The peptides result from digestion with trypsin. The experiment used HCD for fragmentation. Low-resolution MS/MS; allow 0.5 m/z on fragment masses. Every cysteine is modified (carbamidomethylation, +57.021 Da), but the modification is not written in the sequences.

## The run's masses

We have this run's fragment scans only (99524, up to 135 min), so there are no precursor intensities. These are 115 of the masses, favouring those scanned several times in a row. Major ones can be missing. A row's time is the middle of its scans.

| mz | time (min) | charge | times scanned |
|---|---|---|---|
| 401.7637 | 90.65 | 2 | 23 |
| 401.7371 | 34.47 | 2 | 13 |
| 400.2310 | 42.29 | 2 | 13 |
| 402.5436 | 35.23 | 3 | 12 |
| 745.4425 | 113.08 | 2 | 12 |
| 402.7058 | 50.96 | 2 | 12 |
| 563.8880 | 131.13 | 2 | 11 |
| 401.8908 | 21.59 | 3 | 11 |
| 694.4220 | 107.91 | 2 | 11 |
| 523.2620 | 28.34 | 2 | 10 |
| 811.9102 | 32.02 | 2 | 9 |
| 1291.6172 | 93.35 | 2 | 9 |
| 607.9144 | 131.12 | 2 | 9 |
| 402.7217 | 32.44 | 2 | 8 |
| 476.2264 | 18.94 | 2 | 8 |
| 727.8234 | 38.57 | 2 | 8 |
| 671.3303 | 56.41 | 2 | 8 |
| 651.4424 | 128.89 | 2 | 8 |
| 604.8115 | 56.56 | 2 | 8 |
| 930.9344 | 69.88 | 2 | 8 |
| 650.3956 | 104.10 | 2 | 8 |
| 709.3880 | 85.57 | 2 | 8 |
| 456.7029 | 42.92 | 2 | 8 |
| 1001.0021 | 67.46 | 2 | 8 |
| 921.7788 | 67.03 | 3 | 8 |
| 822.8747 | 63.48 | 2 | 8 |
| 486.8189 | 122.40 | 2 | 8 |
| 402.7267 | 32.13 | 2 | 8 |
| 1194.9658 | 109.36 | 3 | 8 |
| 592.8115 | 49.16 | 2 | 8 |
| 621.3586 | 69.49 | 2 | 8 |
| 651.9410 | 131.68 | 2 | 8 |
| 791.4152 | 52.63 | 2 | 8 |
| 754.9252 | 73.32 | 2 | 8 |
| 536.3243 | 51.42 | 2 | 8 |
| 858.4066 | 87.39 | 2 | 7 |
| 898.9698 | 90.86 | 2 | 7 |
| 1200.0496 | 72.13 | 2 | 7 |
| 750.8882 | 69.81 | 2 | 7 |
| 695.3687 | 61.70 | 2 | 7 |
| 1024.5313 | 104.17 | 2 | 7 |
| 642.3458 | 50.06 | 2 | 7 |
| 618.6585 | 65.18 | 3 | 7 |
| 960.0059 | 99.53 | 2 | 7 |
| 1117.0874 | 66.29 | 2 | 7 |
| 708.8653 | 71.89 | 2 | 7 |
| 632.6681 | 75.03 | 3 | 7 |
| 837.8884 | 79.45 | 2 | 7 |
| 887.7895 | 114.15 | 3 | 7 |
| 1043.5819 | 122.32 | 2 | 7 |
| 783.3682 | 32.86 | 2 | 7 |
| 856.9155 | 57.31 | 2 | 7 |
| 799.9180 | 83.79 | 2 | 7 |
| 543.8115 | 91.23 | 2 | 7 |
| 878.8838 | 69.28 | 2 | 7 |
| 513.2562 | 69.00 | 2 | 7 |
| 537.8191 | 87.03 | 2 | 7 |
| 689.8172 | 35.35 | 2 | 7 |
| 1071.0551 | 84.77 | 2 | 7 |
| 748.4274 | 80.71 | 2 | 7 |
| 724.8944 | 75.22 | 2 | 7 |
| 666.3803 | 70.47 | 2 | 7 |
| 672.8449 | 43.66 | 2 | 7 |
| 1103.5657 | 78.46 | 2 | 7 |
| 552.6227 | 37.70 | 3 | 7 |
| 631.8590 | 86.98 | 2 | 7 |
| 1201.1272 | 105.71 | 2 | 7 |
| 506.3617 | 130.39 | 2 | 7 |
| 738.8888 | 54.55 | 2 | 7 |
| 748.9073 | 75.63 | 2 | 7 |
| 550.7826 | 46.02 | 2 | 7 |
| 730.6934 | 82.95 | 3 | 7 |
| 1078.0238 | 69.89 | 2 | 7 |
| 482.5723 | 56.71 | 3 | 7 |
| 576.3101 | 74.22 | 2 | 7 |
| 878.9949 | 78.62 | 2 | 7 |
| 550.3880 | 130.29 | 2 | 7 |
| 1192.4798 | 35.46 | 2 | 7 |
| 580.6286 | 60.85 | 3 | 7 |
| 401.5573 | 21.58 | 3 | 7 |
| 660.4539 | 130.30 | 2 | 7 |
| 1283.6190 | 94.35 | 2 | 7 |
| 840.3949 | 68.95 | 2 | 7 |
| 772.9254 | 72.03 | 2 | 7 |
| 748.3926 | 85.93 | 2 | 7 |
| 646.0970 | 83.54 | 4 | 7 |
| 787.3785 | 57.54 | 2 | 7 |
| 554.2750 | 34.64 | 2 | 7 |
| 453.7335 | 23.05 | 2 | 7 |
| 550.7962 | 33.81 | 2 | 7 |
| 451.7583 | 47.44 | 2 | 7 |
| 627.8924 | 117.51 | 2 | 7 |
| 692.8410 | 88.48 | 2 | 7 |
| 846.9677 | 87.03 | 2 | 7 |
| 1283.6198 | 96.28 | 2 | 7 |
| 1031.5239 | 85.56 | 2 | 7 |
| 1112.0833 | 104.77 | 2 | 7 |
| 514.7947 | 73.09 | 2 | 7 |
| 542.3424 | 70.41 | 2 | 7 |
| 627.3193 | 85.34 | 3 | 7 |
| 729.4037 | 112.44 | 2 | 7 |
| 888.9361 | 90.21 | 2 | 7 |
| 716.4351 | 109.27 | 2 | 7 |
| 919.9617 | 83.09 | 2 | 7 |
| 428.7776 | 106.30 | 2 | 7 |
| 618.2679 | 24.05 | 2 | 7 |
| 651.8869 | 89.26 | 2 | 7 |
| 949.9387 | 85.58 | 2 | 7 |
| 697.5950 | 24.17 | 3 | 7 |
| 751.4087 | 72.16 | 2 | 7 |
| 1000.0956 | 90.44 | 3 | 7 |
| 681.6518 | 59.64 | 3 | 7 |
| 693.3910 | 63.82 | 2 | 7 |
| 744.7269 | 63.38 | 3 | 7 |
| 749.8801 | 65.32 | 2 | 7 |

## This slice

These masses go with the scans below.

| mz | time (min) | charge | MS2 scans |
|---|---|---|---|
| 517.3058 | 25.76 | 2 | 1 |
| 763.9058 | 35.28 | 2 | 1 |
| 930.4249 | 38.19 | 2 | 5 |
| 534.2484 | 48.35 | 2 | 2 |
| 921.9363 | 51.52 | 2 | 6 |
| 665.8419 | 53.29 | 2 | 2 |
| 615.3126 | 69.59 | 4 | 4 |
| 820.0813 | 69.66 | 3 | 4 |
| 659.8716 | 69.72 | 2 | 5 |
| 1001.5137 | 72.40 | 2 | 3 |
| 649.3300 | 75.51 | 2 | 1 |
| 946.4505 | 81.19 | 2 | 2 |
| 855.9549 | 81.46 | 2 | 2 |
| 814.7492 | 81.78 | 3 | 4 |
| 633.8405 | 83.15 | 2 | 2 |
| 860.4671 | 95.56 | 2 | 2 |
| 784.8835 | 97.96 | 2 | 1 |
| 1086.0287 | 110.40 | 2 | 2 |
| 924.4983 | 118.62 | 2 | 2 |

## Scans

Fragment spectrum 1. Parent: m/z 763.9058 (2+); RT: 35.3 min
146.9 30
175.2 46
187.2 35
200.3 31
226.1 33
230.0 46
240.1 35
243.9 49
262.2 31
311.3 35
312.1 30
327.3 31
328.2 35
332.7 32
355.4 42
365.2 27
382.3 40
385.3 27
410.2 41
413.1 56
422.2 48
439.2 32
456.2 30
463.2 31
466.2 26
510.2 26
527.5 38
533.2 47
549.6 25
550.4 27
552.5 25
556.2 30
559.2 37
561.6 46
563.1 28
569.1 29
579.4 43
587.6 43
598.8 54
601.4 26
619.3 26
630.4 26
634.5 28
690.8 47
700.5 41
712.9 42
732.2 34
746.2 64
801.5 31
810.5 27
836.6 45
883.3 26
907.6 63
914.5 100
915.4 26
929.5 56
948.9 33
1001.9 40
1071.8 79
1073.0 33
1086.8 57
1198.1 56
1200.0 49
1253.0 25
Possible sequences:
1. QAQQAAQTQLGQVR - almost certain, 98%
Assignments: {"175.2": "y1+ +R", "700.5": "y6+", "801.5": "y7+ +T", "929.5": "y8+ +Q", "1071.8": "y10+ +AA", "1200.0": "y11+ +Q", "200.3": "b2+ +QA", "328.2": "b3+ +Q", "456.2": "b4+ +Q", "527.5": "b5+ +A", "385.3": "y3-NH3+", "510.2": "b5-NH3+", "810.5": "b8-NH3+", "1073.0": "y10+ iso1"}

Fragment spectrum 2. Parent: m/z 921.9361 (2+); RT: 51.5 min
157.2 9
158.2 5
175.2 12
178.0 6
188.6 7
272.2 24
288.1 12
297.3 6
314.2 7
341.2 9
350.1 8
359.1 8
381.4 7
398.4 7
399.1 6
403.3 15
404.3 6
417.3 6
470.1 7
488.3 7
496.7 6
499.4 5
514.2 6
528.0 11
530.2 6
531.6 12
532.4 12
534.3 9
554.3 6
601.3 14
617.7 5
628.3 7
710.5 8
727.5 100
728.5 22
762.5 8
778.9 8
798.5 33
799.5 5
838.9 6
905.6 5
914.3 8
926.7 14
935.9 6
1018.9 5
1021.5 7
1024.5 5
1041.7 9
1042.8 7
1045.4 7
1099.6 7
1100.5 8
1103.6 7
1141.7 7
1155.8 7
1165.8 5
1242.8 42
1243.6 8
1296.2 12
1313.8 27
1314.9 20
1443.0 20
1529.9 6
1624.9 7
Possible sequences:
1. LAESEASNDQAPVQMPR - almost certain, 99%
Assignments: {"175.2": "y1+ +R", "272.2": "y2+ +P", "403.3": "y3+ +M", "531.6": "y4+ +Q", "727.5": "y6+ +PV", "798.5": "y7+ +A", "926.7": "y8+ +Q", "1041.7": "y9+ +D", "1155.8": "y10+ +N", "1242.8": "y11+ +S", "1313.8": "y12+ +A", "1443.0": "y13+ +E", "1529.9": "y14+ +S", "314.2": "b3+ +LAE", "530.2": "b5+ +SE", "601.3": "b6+ +A", "1045.4": "b10+", "710.5": "y6-NH3+", "1024.5": "y9-NH3+", "1099.6": "b11-NH3+", "157.2": "a2+ or y1-H2O+", "728.5": "y6+ iso1", "799.5": "y7+ iso1", "1042.8": "y9+ iso1", "1243.6": "y11+ iso1", "1314.9": "y12+ iso1"}

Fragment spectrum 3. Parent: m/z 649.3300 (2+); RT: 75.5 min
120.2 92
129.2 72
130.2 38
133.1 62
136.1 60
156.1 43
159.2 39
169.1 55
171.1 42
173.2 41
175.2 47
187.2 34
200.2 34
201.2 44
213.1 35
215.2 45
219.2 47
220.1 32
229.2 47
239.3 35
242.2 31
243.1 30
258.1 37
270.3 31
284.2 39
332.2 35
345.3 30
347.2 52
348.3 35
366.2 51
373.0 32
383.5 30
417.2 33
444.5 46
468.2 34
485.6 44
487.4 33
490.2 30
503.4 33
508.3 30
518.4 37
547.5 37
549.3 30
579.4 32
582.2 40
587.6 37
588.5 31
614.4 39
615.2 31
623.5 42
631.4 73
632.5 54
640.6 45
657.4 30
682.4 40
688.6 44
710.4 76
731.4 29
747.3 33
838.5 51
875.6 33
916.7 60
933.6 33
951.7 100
Possible sequences:
1. FAQLQSYLDGR - almost certain, 99%
Assignments: {"175.2": "y1+ +R", "623.5": "y5+", "710.4": "y6+ +S", "838.5": "y7+ +Q", "219.2": "b2+ +FA", "201.2": "b2-H2O+", "347.2": "y3+ or b3+", "951.7": "y8+ or b8+", "640.6": "parent-H2O++", "136.1": "Imm-Y"}

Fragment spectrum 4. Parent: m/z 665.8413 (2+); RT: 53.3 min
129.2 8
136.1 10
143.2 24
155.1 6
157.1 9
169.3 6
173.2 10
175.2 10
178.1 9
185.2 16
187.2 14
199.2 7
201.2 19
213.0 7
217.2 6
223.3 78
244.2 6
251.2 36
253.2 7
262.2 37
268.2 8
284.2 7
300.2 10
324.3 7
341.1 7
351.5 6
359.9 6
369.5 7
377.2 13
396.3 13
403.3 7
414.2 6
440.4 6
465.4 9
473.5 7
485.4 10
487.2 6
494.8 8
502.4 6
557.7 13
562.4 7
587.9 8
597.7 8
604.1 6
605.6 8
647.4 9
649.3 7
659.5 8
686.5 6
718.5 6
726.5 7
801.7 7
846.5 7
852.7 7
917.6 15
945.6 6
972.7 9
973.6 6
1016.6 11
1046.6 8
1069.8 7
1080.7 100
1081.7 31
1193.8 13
Possible sequences:
1. HIYAQIIDDSR - almost certain, 99%
Assignments: {"175.2": "y1+ +R", "262.2": "y2+ +S", "377.2": "y3+ +D", "718.5": "y6+ +IID", "359.9": "y6++", "846.5": "y7+ +Q", "917.6": "y8+ +A", "1080.7": "y9+ +Y", "1193.8": "y10+ +I", "597.7": "y10++", "251.2": "b2+ +HI", "414.2": "b3+ +Y", "485.4": "b4+ +A", "726.5": "b6+ +QI", "157.1": "y1-H2O+", "244.2": "y2-H2O+", "396.3": "b3-H2O+", "223.3": "a2+", "136.1": "Imm-Y", "1081.7": "y9+ iso1"}

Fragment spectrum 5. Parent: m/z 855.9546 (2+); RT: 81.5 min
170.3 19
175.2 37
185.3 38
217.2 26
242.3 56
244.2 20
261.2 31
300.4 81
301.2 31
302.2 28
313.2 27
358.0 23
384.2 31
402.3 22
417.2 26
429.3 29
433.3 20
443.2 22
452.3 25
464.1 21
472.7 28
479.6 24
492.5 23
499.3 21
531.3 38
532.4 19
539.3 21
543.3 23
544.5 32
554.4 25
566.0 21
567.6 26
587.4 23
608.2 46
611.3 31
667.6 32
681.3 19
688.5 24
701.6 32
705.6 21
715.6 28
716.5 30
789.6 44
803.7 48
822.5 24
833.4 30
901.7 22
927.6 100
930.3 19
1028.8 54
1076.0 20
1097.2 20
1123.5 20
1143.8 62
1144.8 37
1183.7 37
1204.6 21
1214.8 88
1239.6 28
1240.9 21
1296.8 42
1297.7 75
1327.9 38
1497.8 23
Possible sequences:
1. AALQLADTPEGLNLER - almost certain, 99%
Assignments: {"175.2": "y1+ +R", "531.3": "y4+ +NLE", "701.6": "y6+ +GL", "927.6": "y8+ +PE", "1028.8": "y9+ +T", "1143.8": "y10+ +D", "1214.8": "y11+ +A", "608.2": "y11++", "1327.9": "y12+ +L", "479.6": "b5-H2O+", "1144.8": "y10+ iso1"}

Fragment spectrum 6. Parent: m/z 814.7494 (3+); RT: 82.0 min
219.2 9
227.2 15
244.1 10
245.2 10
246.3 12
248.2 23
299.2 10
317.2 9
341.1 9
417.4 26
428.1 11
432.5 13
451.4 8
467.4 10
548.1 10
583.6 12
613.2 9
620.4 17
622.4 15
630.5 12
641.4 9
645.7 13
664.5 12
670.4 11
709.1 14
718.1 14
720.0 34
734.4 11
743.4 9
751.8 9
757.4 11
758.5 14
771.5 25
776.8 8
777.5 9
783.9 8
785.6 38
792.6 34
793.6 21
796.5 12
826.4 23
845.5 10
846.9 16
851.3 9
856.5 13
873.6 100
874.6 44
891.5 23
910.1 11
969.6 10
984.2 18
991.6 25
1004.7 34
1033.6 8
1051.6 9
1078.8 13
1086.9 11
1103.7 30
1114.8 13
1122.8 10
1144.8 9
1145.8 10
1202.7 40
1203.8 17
Possible sequences:
1. RVEYPIDPTMHVLVGDGSEVTK - almost certain, 99%
Assignments: {"248.2": "y2+ +TK", "620.4": "y6+", "792.6": "y8+ +GD", "891.5": "y9+ +V", "1004.7": "y10+ +L", "1103.7": "y11+ +V", "785.6": "y15++", "758.5": "b6+", "873.6": "b7+ +D", "1202.7": "b10+ +PTM", "670.4": "b11++ +H", "720.0": "b12++ +V", "826.4": "b14++ +LV", "984.2": "b18++", "776.8": "b13++ or y15-H2O++", "793.6": "y8+ iso1", "874.6": "b7+ iso1", "1203.8": "b10+ iso1"}

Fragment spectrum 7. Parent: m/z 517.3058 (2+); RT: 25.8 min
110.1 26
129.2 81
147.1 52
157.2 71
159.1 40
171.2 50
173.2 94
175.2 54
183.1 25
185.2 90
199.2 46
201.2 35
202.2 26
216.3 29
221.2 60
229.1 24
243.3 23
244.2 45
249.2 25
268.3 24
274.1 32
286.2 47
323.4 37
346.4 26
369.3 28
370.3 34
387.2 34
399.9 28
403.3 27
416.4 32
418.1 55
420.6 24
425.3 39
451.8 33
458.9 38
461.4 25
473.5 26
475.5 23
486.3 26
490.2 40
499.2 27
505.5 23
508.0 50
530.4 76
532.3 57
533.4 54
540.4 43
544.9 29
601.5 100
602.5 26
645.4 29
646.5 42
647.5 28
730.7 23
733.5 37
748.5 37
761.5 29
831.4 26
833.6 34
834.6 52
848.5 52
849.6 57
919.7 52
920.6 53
Possible sequences:
1. LATFAASKPK - almost certain, 99%
Assignments: {"147.1": "y1+ +K", "244.2": "y2+ +P", "530.4": "y5+ +ASK", "601.5": "y6+ +A", "748.5": "y7+ +F", "849.6": "y8+ +T", "425.3": "y8++", "920.6": "y9+ +A", "185.2": "b2+ +LA", "286.2": "b3+ +T", "129.2": "y1-H2O+", "268.3": "b3-H2O+", "486.3": "b5-H2O+", "157.2": "a2+", "602.5": "y6+ iso1"}

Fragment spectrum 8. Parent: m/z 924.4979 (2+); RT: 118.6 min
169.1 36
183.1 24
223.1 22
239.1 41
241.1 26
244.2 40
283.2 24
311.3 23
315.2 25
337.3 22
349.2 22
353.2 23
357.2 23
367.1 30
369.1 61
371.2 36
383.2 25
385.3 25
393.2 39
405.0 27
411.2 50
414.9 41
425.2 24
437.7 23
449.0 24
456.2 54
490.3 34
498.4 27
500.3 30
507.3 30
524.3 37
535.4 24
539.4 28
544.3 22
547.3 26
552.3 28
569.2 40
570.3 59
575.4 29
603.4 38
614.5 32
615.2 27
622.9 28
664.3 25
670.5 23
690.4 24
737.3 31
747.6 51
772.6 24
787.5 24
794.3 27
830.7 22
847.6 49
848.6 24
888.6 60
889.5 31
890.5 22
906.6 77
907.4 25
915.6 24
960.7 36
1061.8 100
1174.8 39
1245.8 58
Possible sequences:
1. VLDQFAITLPEDLFAR - highly likely, 90%
Assignments: {"393.2": "y3+ +FAR", "847.6": "y7+", "960.7": "y8+ +L", "1061.8": "y9+ +T", "1174.8": "y10+ +I", "1245.8": "y11+ +A", "603.4": "b5+", "787.5": "b7+ +AI", "888.6": "b8+ +T", "575.4": "a5+", "915.6": "parent-H2O++", "848.6": "y7+ iso1", "889.5": "b8+ iso1"}

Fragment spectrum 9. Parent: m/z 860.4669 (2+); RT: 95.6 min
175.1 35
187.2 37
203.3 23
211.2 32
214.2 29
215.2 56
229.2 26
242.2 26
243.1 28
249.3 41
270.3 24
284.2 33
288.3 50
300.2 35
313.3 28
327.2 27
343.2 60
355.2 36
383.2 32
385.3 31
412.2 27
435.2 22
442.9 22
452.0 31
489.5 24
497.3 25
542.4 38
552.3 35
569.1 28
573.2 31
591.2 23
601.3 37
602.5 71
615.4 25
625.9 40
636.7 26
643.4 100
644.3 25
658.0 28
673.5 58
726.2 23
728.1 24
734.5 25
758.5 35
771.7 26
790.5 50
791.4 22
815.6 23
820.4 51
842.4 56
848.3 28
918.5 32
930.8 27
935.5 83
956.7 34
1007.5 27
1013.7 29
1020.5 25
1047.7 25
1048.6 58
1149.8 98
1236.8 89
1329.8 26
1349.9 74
Possible sequences:
1. LTGVLSTLDFAPTAASR - almost certain, 99%
Assignments: {"175.1": "y1+ +R", "602.5": "y6+", "673.5": "y7+ +A", "820.4": "y8+ +F", "935.5": "y9+ +D", "1048.6": "y10+ +L", "1149.8": "y11+ +T", "1236.8": "y12+ +S", "1349.9": "y13+ +L", "215.2": "b2+ +LT", "1047.7": "b10+", "187.2": "a2+"}

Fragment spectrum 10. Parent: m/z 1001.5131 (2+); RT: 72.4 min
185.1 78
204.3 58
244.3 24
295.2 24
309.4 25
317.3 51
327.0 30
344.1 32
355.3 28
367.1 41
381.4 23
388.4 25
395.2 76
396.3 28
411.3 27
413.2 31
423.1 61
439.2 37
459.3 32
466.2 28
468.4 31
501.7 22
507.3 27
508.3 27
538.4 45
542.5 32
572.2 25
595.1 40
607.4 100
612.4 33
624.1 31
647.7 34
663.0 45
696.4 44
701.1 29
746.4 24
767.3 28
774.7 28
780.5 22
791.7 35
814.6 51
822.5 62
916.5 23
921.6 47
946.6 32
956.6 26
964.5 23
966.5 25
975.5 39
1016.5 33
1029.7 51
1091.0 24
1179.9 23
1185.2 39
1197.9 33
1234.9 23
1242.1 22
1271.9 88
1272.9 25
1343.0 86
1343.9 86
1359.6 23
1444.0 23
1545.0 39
Possible sequences:
1. QETVTTAGNATNNAGLAAIGK - almost certain, 99%
Assignments: {"204.3": "y2+ +GK", "317.3": "y3+ +I", "388.4": "y4+ +A", "459.3": "y5+ +A", "814.6": "y9+", "1029.7": "y11+ +TN", "1271.9": "y14+ +GNA", "1343.0": "y15+ +A", "1444.0": "y16+ +T", "1545.0": "y17+ +T", "822.5": "y18++ +V", "956.6": "b10-NH3+", "1272.9": "y14+ iso1", "1343.9": "y15+ iso1"}

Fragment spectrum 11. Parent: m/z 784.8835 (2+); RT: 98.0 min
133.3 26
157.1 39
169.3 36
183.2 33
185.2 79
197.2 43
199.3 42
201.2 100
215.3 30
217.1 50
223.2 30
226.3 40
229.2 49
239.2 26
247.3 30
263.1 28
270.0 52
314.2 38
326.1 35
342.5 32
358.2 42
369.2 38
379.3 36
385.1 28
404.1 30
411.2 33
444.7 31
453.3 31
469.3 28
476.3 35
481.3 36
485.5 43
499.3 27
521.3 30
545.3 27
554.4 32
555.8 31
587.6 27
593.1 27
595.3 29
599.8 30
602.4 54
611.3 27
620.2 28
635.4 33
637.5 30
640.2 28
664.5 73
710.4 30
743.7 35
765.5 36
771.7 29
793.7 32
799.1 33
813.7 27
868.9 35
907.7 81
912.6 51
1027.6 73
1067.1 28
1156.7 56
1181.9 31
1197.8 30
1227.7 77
Possible sequences:
1. DIIAEDFTFENVR - almost certain, 99%
Assignments: {"664.5": "y5+", "765.5": "y6+ +T", "912.6": "y7+ +F", "1027.6": "y8+ +D", "1156.7": "y9+ +E", "1227.7": "y10+ +A", "229.2": "b2+ +DI", "201.2": "a2+", "314.2": "a3+"}

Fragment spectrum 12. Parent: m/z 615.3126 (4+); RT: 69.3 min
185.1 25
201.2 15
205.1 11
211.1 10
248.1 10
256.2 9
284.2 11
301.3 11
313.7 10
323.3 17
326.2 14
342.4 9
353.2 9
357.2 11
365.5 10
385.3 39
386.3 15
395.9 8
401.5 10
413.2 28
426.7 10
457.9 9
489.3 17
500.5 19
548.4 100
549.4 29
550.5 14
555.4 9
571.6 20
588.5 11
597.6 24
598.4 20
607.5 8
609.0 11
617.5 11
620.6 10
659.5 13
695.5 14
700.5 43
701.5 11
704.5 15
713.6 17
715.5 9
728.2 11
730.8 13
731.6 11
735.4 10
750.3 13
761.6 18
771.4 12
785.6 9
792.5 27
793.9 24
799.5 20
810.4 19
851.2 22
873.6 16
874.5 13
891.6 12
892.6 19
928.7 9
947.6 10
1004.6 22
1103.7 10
Relative to scan 6, this peptide measures about 15.99 Da heavier. The peaks in common include scan 6's y2+, y6+, y8+, y9+, y10+ and y11+. Moved by the same mass, divided by the ion's charge: scan 6's b12++ to 728.2.
Possible sequences:
1. RVEYPIDPTM(ox)HVLVGDGSEVTK - almost certain, 99%
Assignments: {"248.1": "y2+ +TK", "620.6": "y6+", "735.4": "y7+ +D", "792.5": "y8+ +G", "891.6": "y9+ +V", "1004.6": "y10+ +L", "1103.7": "y11+ +V", "851.2": "y16++", "256.2": "b2+ +RV", "385.3": "b3+ +E", "548.4": "b4+ +Y", "323.3": "b5++ +P", "728.2": "b12++", "873.6": "b7+ or y9-H2O+", "549.4": "b4+ iso1"}

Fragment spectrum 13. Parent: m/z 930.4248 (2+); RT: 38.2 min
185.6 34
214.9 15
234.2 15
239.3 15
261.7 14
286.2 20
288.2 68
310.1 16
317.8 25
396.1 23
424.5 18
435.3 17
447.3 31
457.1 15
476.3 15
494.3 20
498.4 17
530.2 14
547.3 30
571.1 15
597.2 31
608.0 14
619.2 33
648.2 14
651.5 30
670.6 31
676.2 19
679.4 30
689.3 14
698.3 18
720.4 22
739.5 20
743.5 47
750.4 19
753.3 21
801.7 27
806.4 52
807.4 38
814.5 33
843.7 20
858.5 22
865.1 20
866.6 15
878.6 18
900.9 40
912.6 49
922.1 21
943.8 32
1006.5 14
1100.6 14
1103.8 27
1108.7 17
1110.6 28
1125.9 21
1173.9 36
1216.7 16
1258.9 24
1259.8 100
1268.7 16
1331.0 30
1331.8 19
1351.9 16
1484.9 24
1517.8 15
Possible sequences:
1. LAESEASNDQ(deam)APVQM(ox)PR - about even, 40%
2. LAESEASN(deam)DQAPVQM(ox)PR - less likely, 15%
Assignments under the best match: {"547.3": "y4+", "743.5": "y6+ +PV", "814.5": "y7+ +A", "943.8": "y8+ +Q(deam)", "1259.8": "y11+ +SND", "1331.0": "y12+ +A", "185.6": "b2+ +LA", "670.6": "b7-H2O+", "1100.6": "b11-NH3+", "286.2": "a3+", "530.2": "y9++ or b5+", "1331.8": "y12+ iso1"}

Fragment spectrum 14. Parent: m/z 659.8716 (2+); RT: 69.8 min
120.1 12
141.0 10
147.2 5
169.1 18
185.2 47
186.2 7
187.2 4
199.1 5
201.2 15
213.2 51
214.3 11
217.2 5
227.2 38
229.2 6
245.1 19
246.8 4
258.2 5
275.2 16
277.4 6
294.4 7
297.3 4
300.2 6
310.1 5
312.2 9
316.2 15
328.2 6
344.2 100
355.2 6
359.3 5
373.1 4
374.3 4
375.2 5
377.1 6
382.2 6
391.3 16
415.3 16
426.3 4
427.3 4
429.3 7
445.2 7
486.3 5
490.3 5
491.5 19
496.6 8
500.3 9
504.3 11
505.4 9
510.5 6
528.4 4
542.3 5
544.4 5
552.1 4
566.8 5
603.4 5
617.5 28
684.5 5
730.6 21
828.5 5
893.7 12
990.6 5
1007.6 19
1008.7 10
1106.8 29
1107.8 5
Possible sequences:
1. LVVNYIINDQK - almost certain, 99%
Assignments: {"147.2": "y1+ +K", "275.2": "y2+ +Q", "504.3": "y4+ +ND", "617.5": "y5+ +I", "730.6": "y6+ +I", "893.7": "y7+ +Y", "1007.6": "y8+ +N", "1106.8": "y9+ +V", "213.2": "b2+ +LV", "312.2": "b3+ +V", "426.3": "b4+ +N", "258.2": "y2-NH3+", "486.3": "y4-H2O+", "990.6": "y8-NH3+", "294.4": "b3-H2O+", "684.5": "b6-H2O+", "185.2": "a2+", "1008.7": "y8+ iso1", "1107.8": "y9+ iso1"}

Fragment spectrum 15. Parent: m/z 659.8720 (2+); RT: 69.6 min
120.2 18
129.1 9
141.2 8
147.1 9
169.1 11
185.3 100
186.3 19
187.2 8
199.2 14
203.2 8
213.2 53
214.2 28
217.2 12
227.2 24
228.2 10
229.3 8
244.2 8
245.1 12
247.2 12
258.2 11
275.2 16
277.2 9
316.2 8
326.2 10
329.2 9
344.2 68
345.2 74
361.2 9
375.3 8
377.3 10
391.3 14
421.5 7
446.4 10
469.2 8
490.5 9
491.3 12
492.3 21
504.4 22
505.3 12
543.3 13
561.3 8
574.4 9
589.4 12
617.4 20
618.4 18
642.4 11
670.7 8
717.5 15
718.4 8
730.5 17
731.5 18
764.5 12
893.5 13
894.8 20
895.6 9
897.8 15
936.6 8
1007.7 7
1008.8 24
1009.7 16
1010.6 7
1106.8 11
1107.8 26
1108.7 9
The same precursor as scan 14 and at about the same time. Recurring here: that scan's b2+, y1+, y2+, y5+, y6+, y7+ and y8+.
Possible sequences:
1. LVVNYIINDQK - almost certain, 99%
Assignments: {"147.1": "y1+ +K", "275.2": "y2+ +Q", "617.4": "y5+ +IND", "730.5": "y6+ +I", "893.5": "y7+ +Y", "1007.7": "y8+ +N", "213.2": "b2+ +LV", "589.4": "b5+ +VNY", "185.3": "a2+", "504.4": "y4+ or y8++"}

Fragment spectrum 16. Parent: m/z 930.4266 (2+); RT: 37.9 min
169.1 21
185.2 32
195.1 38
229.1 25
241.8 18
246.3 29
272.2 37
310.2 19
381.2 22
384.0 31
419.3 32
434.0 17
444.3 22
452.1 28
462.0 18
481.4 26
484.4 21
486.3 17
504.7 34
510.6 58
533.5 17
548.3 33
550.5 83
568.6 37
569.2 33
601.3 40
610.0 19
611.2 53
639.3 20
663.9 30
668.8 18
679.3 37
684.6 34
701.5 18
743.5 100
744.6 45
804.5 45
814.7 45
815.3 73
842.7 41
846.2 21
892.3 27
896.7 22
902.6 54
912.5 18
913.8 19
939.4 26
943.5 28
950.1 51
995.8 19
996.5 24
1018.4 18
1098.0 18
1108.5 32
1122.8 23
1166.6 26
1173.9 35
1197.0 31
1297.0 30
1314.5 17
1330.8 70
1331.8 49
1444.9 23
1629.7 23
Relative to scan 2, the neutral mass is about 16.98 Da heavier. The peaks in common include scan 2's b6+ and y2+. Shifted by that mass: that scan's y4+ to 548.3, y7+ to 815.3, y8+ to 943.5, y12+ to 1330.8.
Possible sequences:
1. LAESEASNDQAPVQ(deam)M(ox)PR - more likely than not, 80%
2. LAESEASNDQ(deam)APVQM(ox)PR - less likely, 10%
Assignments under the best match: {"272.2": "y2+ +PR", "419.3": "y3+ +M(ox)", "548.3": "y4+ +Q(deam)", "815.3": "y7+ +APV", "943.5": "y8+ +Q", "1330.8": "y12+", "185.2": "b2+ +LA", "601.3": "b6+", "1331.8": "y12+ iso1"}

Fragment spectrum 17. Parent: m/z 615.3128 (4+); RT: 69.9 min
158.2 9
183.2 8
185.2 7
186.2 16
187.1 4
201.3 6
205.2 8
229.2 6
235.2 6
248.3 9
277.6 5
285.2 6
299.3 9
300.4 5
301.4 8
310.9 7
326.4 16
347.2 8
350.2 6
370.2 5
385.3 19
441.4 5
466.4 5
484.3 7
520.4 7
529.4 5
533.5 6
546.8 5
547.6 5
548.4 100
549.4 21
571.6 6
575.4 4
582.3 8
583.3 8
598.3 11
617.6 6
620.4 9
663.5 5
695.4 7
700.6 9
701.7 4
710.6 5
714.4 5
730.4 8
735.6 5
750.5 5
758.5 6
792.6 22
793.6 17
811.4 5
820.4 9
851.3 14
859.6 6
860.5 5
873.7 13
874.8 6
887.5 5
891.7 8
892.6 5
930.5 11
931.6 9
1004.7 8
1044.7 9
The same precursor as scan 12. Shared peaks include that scan's b4+, y2+, y6+, y7+, y8+, y9+, y10+ and y16++.
Possible sequences:
1. RVEYPIDPTM(ox)HVLVGDGSEVTK - almost certain, 99%
Assignments: {"248.3": "y2+ +TK", "347.2": "y3+ +V", "620.4": "y6+ +GSE", "735.6": "y7+ +D", "792.6": "y8+ +G", "891.7": "y9+ +V", "1004.7": "y10+ +L", "851.3": "y16++", "385.3": "b3+ +RVE", "548.4": "b4+ +Y", "758.5": "b6+ +PI", "873.7": "b7+ or y9-H2O+", "549.4": "b4+ iso1", "892.6": "y9+ iso1"}

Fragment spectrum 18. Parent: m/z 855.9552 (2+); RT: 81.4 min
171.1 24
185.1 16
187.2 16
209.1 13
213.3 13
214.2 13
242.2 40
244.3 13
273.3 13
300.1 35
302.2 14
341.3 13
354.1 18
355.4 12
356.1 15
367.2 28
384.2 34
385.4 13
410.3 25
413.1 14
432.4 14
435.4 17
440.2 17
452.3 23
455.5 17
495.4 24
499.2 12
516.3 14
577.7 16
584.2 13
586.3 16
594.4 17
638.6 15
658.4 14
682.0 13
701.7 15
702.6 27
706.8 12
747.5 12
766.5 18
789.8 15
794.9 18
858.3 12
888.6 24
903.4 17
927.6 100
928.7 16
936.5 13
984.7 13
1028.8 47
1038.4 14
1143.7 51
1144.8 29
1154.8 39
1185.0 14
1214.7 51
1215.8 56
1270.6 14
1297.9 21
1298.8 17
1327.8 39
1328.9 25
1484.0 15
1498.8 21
Same precursor as scan 5 and at about the same time. The peaks in common include that scan's y8+, y9+, y10+, y11+ and y12+.
Possible sequences:
1. AALQLADTPEGLNLER - highly likely, 90%
Assignments: {"927.6": "y8+", "1028.8": "y9+ +T", "1143.7": "y10+ +D", "1214.7": "y11+ +A", "1327.8": "y12+ +L", "384.2": "b4+", "367.2": "b4-NH3+", "766.5": "b8-H2O+", "385.4": "b4+ iso1", "928.7": "y8+ iso1", "1144.8": "y10+ iso1", "1328.9": "y12+ iso1"}

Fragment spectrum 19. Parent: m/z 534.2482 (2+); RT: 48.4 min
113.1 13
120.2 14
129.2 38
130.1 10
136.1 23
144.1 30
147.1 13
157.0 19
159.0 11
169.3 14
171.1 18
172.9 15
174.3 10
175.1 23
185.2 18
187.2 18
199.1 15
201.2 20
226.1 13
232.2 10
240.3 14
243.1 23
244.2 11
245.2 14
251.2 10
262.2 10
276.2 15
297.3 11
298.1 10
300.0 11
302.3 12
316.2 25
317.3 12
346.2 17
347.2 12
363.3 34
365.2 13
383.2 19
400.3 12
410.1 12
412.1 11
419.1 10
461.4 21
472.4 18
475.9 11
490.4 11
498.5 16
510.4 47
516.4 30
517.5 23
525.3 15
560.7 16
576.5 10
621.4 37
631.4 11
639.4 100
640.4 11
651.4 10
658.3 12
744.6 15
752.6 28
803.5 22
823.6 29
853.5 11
Possible sequences:
1. EDALEFSEK - almost certain, 99%
Assignments: {"147.1": "y1+ +K", "276.2": "y2+ +E", "363.3": "y3+ +S", "510.4": "y4+ +F", "639.4": "y5+ +E", "752.6": "y6+ +L", "823.6": "y7+ +A", "245.2": "b2+ +ED", "316.2": "b3+ +A", "129.2": "y1-H2O+", "525.3": "parent-H2O++", "120.2": "Imm-F", "640.4": "y5+ iso1"}

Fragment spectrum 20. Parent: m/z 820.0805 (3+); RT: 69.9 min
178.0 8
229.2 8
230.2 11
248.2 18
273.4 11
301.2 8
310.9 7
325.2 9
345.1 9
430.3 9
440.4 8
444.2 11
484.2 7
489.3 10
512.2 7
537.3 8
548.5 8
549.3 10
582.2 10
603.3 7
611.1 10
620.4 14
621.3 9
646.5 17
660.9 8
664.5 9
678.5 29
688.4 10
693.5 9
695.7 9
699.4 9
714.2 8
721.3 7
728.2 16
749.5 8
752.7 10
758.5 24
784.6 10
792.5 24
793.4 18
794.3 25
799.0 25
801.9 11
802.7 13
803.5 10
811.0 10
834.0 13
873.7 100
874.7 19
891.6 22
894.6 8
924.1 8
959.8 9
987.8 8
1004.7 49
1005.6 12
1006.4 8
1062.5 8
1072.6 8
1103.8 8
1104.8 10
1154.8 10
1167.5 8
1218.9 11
Same neutral mass as scan 12, in a different charge state. Shared peaks include scan 12's b4+, b12++, y2+, y6+, y8+, y9+, y10+ and y11+.
Possible sequences:
1. RVEYPIDPTM(ox)HVLVGDGSEVTK - highly likely, 90%
Assignments: {"248.2": "y2+ +TK", "620.4": "y6+", "310.9": "y6++", "792.5": "y8+ +GD", "891.6": "y9+ +V", "1004.7": "y10+ +L", "1103.8": "y11+ +V", "548.5": "b4+", "758.5": "b6+ +PI", "873.7": "b7+ +D", "1218.9": "b10+ +PTM(ox)", "678.5": "b11++ +H", "728.2": "b12++ +V", "834.0": "b14++ +LV", "603.3": "y6-NH3+", "987.8": "y10-NH3+", "784.6": "b13++ or y15-H2O++", "874.7": "b7+ iso1", "1005.6": "y10+ iso1"}

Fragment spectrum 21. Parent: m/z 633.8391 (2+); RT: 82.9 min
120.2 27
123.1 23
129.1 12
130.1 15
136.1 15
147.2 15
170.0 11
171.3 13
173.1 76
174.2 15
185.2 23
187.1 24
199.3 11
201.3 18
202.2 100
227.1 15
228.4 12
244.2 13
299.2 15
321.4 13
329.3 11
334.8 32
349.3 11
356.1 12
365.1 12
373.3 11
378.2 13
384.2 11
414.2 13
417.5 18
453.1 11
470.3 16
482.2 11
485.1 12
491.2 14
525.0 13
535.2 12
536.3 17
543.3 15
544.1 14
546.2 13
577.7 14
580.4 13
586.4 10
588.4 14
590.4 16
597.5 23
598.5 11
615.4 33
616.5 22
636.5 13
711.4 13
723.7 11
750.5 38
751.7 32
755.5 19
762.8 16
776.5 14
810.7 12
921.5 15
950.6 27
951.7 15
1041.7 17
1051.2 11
Possible sequences: no confident match

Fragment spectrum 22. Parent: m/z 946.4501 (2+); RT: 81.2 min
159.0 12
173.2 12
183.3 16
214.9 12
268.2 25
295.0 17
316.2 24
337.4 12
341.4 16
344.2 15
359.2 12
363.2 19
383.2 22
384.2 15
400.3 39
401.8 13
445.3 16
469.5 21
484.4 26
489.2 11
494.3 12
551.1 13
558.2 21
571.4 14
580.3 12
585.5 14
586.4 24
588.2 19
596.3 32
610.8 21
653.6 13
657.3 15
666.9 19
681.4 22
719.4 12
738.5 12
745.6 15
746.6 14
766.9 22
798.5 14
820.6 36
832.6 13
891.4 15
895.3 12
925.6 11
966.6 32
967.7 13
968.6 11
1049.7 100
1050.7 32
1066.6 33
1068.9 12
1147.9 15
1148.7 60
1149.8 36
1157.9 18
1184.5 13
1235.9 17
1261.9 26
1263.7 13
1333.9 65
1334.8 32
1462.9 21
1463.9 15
Possible sequences:
1. AGWDSNLVSAAYAGEPQR - almost certain, 99%
Assignments: {"400.3": "y3+ +PQR", "586.4": "y5+ +GE", "657.3": "y6+ +A", "820.6": "y7+ +Y", "891.4": "y8+ +A", "1049.7": "y10+ +SA", "1148.7": "y11+ +V", "1261.9": "y12+ +L", "1462.9": "y14+ +SN", "1050.7": "y10+ iso1", "1149.8": "y11+ iso1", "1463.9": "y14+ iso1"}

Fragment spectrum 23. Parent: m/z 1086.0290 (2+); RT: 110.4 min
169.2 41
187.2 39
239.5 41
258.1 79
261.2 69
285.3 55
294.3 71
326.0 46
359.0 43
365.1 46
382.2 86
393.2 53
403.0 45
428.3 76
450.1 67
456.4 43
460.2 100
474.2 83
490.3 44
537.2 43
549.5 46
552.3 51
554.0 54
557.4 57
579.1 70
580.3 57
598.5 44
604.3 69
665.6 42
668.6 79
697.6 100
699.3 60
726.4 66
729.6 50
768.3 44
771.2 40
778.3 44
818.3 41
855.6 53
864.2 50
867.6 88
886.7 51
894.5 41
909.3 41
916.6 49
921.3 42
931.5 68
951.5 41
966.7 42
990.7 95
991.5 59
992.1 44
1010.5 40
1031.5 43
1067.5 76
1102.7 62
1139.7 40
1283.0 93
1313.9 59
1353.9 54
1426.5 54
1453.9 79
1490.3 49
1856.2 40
Possible sequences:
1. DSIGDASATFSQPGLSGWVFK selected as M+1 - about even, 60%
Assignments: {"294.3": "y2+ +FK", "393.2": "y3+ +V", "990.7": "y9+", "1453.9": "y13+", "818.3": "b9+", "699.3": "b8-H2O+"}

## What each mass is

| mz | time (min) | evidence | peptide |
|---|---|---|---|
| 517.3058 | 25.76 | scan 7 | LATFAASKPK |
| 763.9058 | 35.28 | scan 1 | QAQQAAQTQLGQVR |
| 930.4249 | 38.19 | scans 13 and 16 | LAESEASNDQAPVQ(deam)M(ox)PR (site uncertain) |
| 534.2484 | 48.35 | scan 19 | EDALEFSEK |
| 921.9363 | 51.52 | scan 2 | LAESEASNDQAPVQMPR |
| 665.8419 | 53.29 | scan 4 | HIYAQIIDDSR |
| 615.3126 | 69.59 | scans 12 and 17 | RVEYPIDPTM(ox)HVLVGDGSEVTK |
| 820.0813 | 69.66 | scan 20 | RVEYPIDPTM(ox)HVLVGDGSEVTK |
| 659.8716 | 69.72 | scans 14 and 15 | LVVNYIINDQK |
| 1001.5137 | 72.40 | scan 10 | QETVTTAGNATNNAGLAAIGK |
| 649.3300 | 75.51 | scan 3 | FAQLQSYLDGR |
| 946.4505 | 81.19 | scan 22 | AGWDSNLVSAAYAGEPQR |
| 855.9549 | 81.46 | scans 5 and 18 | AALQLADTPEGLNLER |
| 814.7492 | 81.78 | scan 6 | RVEYPIDPTMHVLVGDGSEVTK |
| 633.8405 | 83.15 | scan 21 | unknown |
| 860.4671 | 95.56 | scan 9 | LTGVLSTLDFAPTAASR |
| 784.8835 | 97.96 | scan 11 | DIIAEDFTFENVR |
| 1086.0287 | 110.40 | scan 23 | DSIGDASATFSQPGLSGWVFK selected as M+1 (uncertain) |
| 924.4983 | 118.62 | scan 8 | VLDQFAITLPEDLFAR |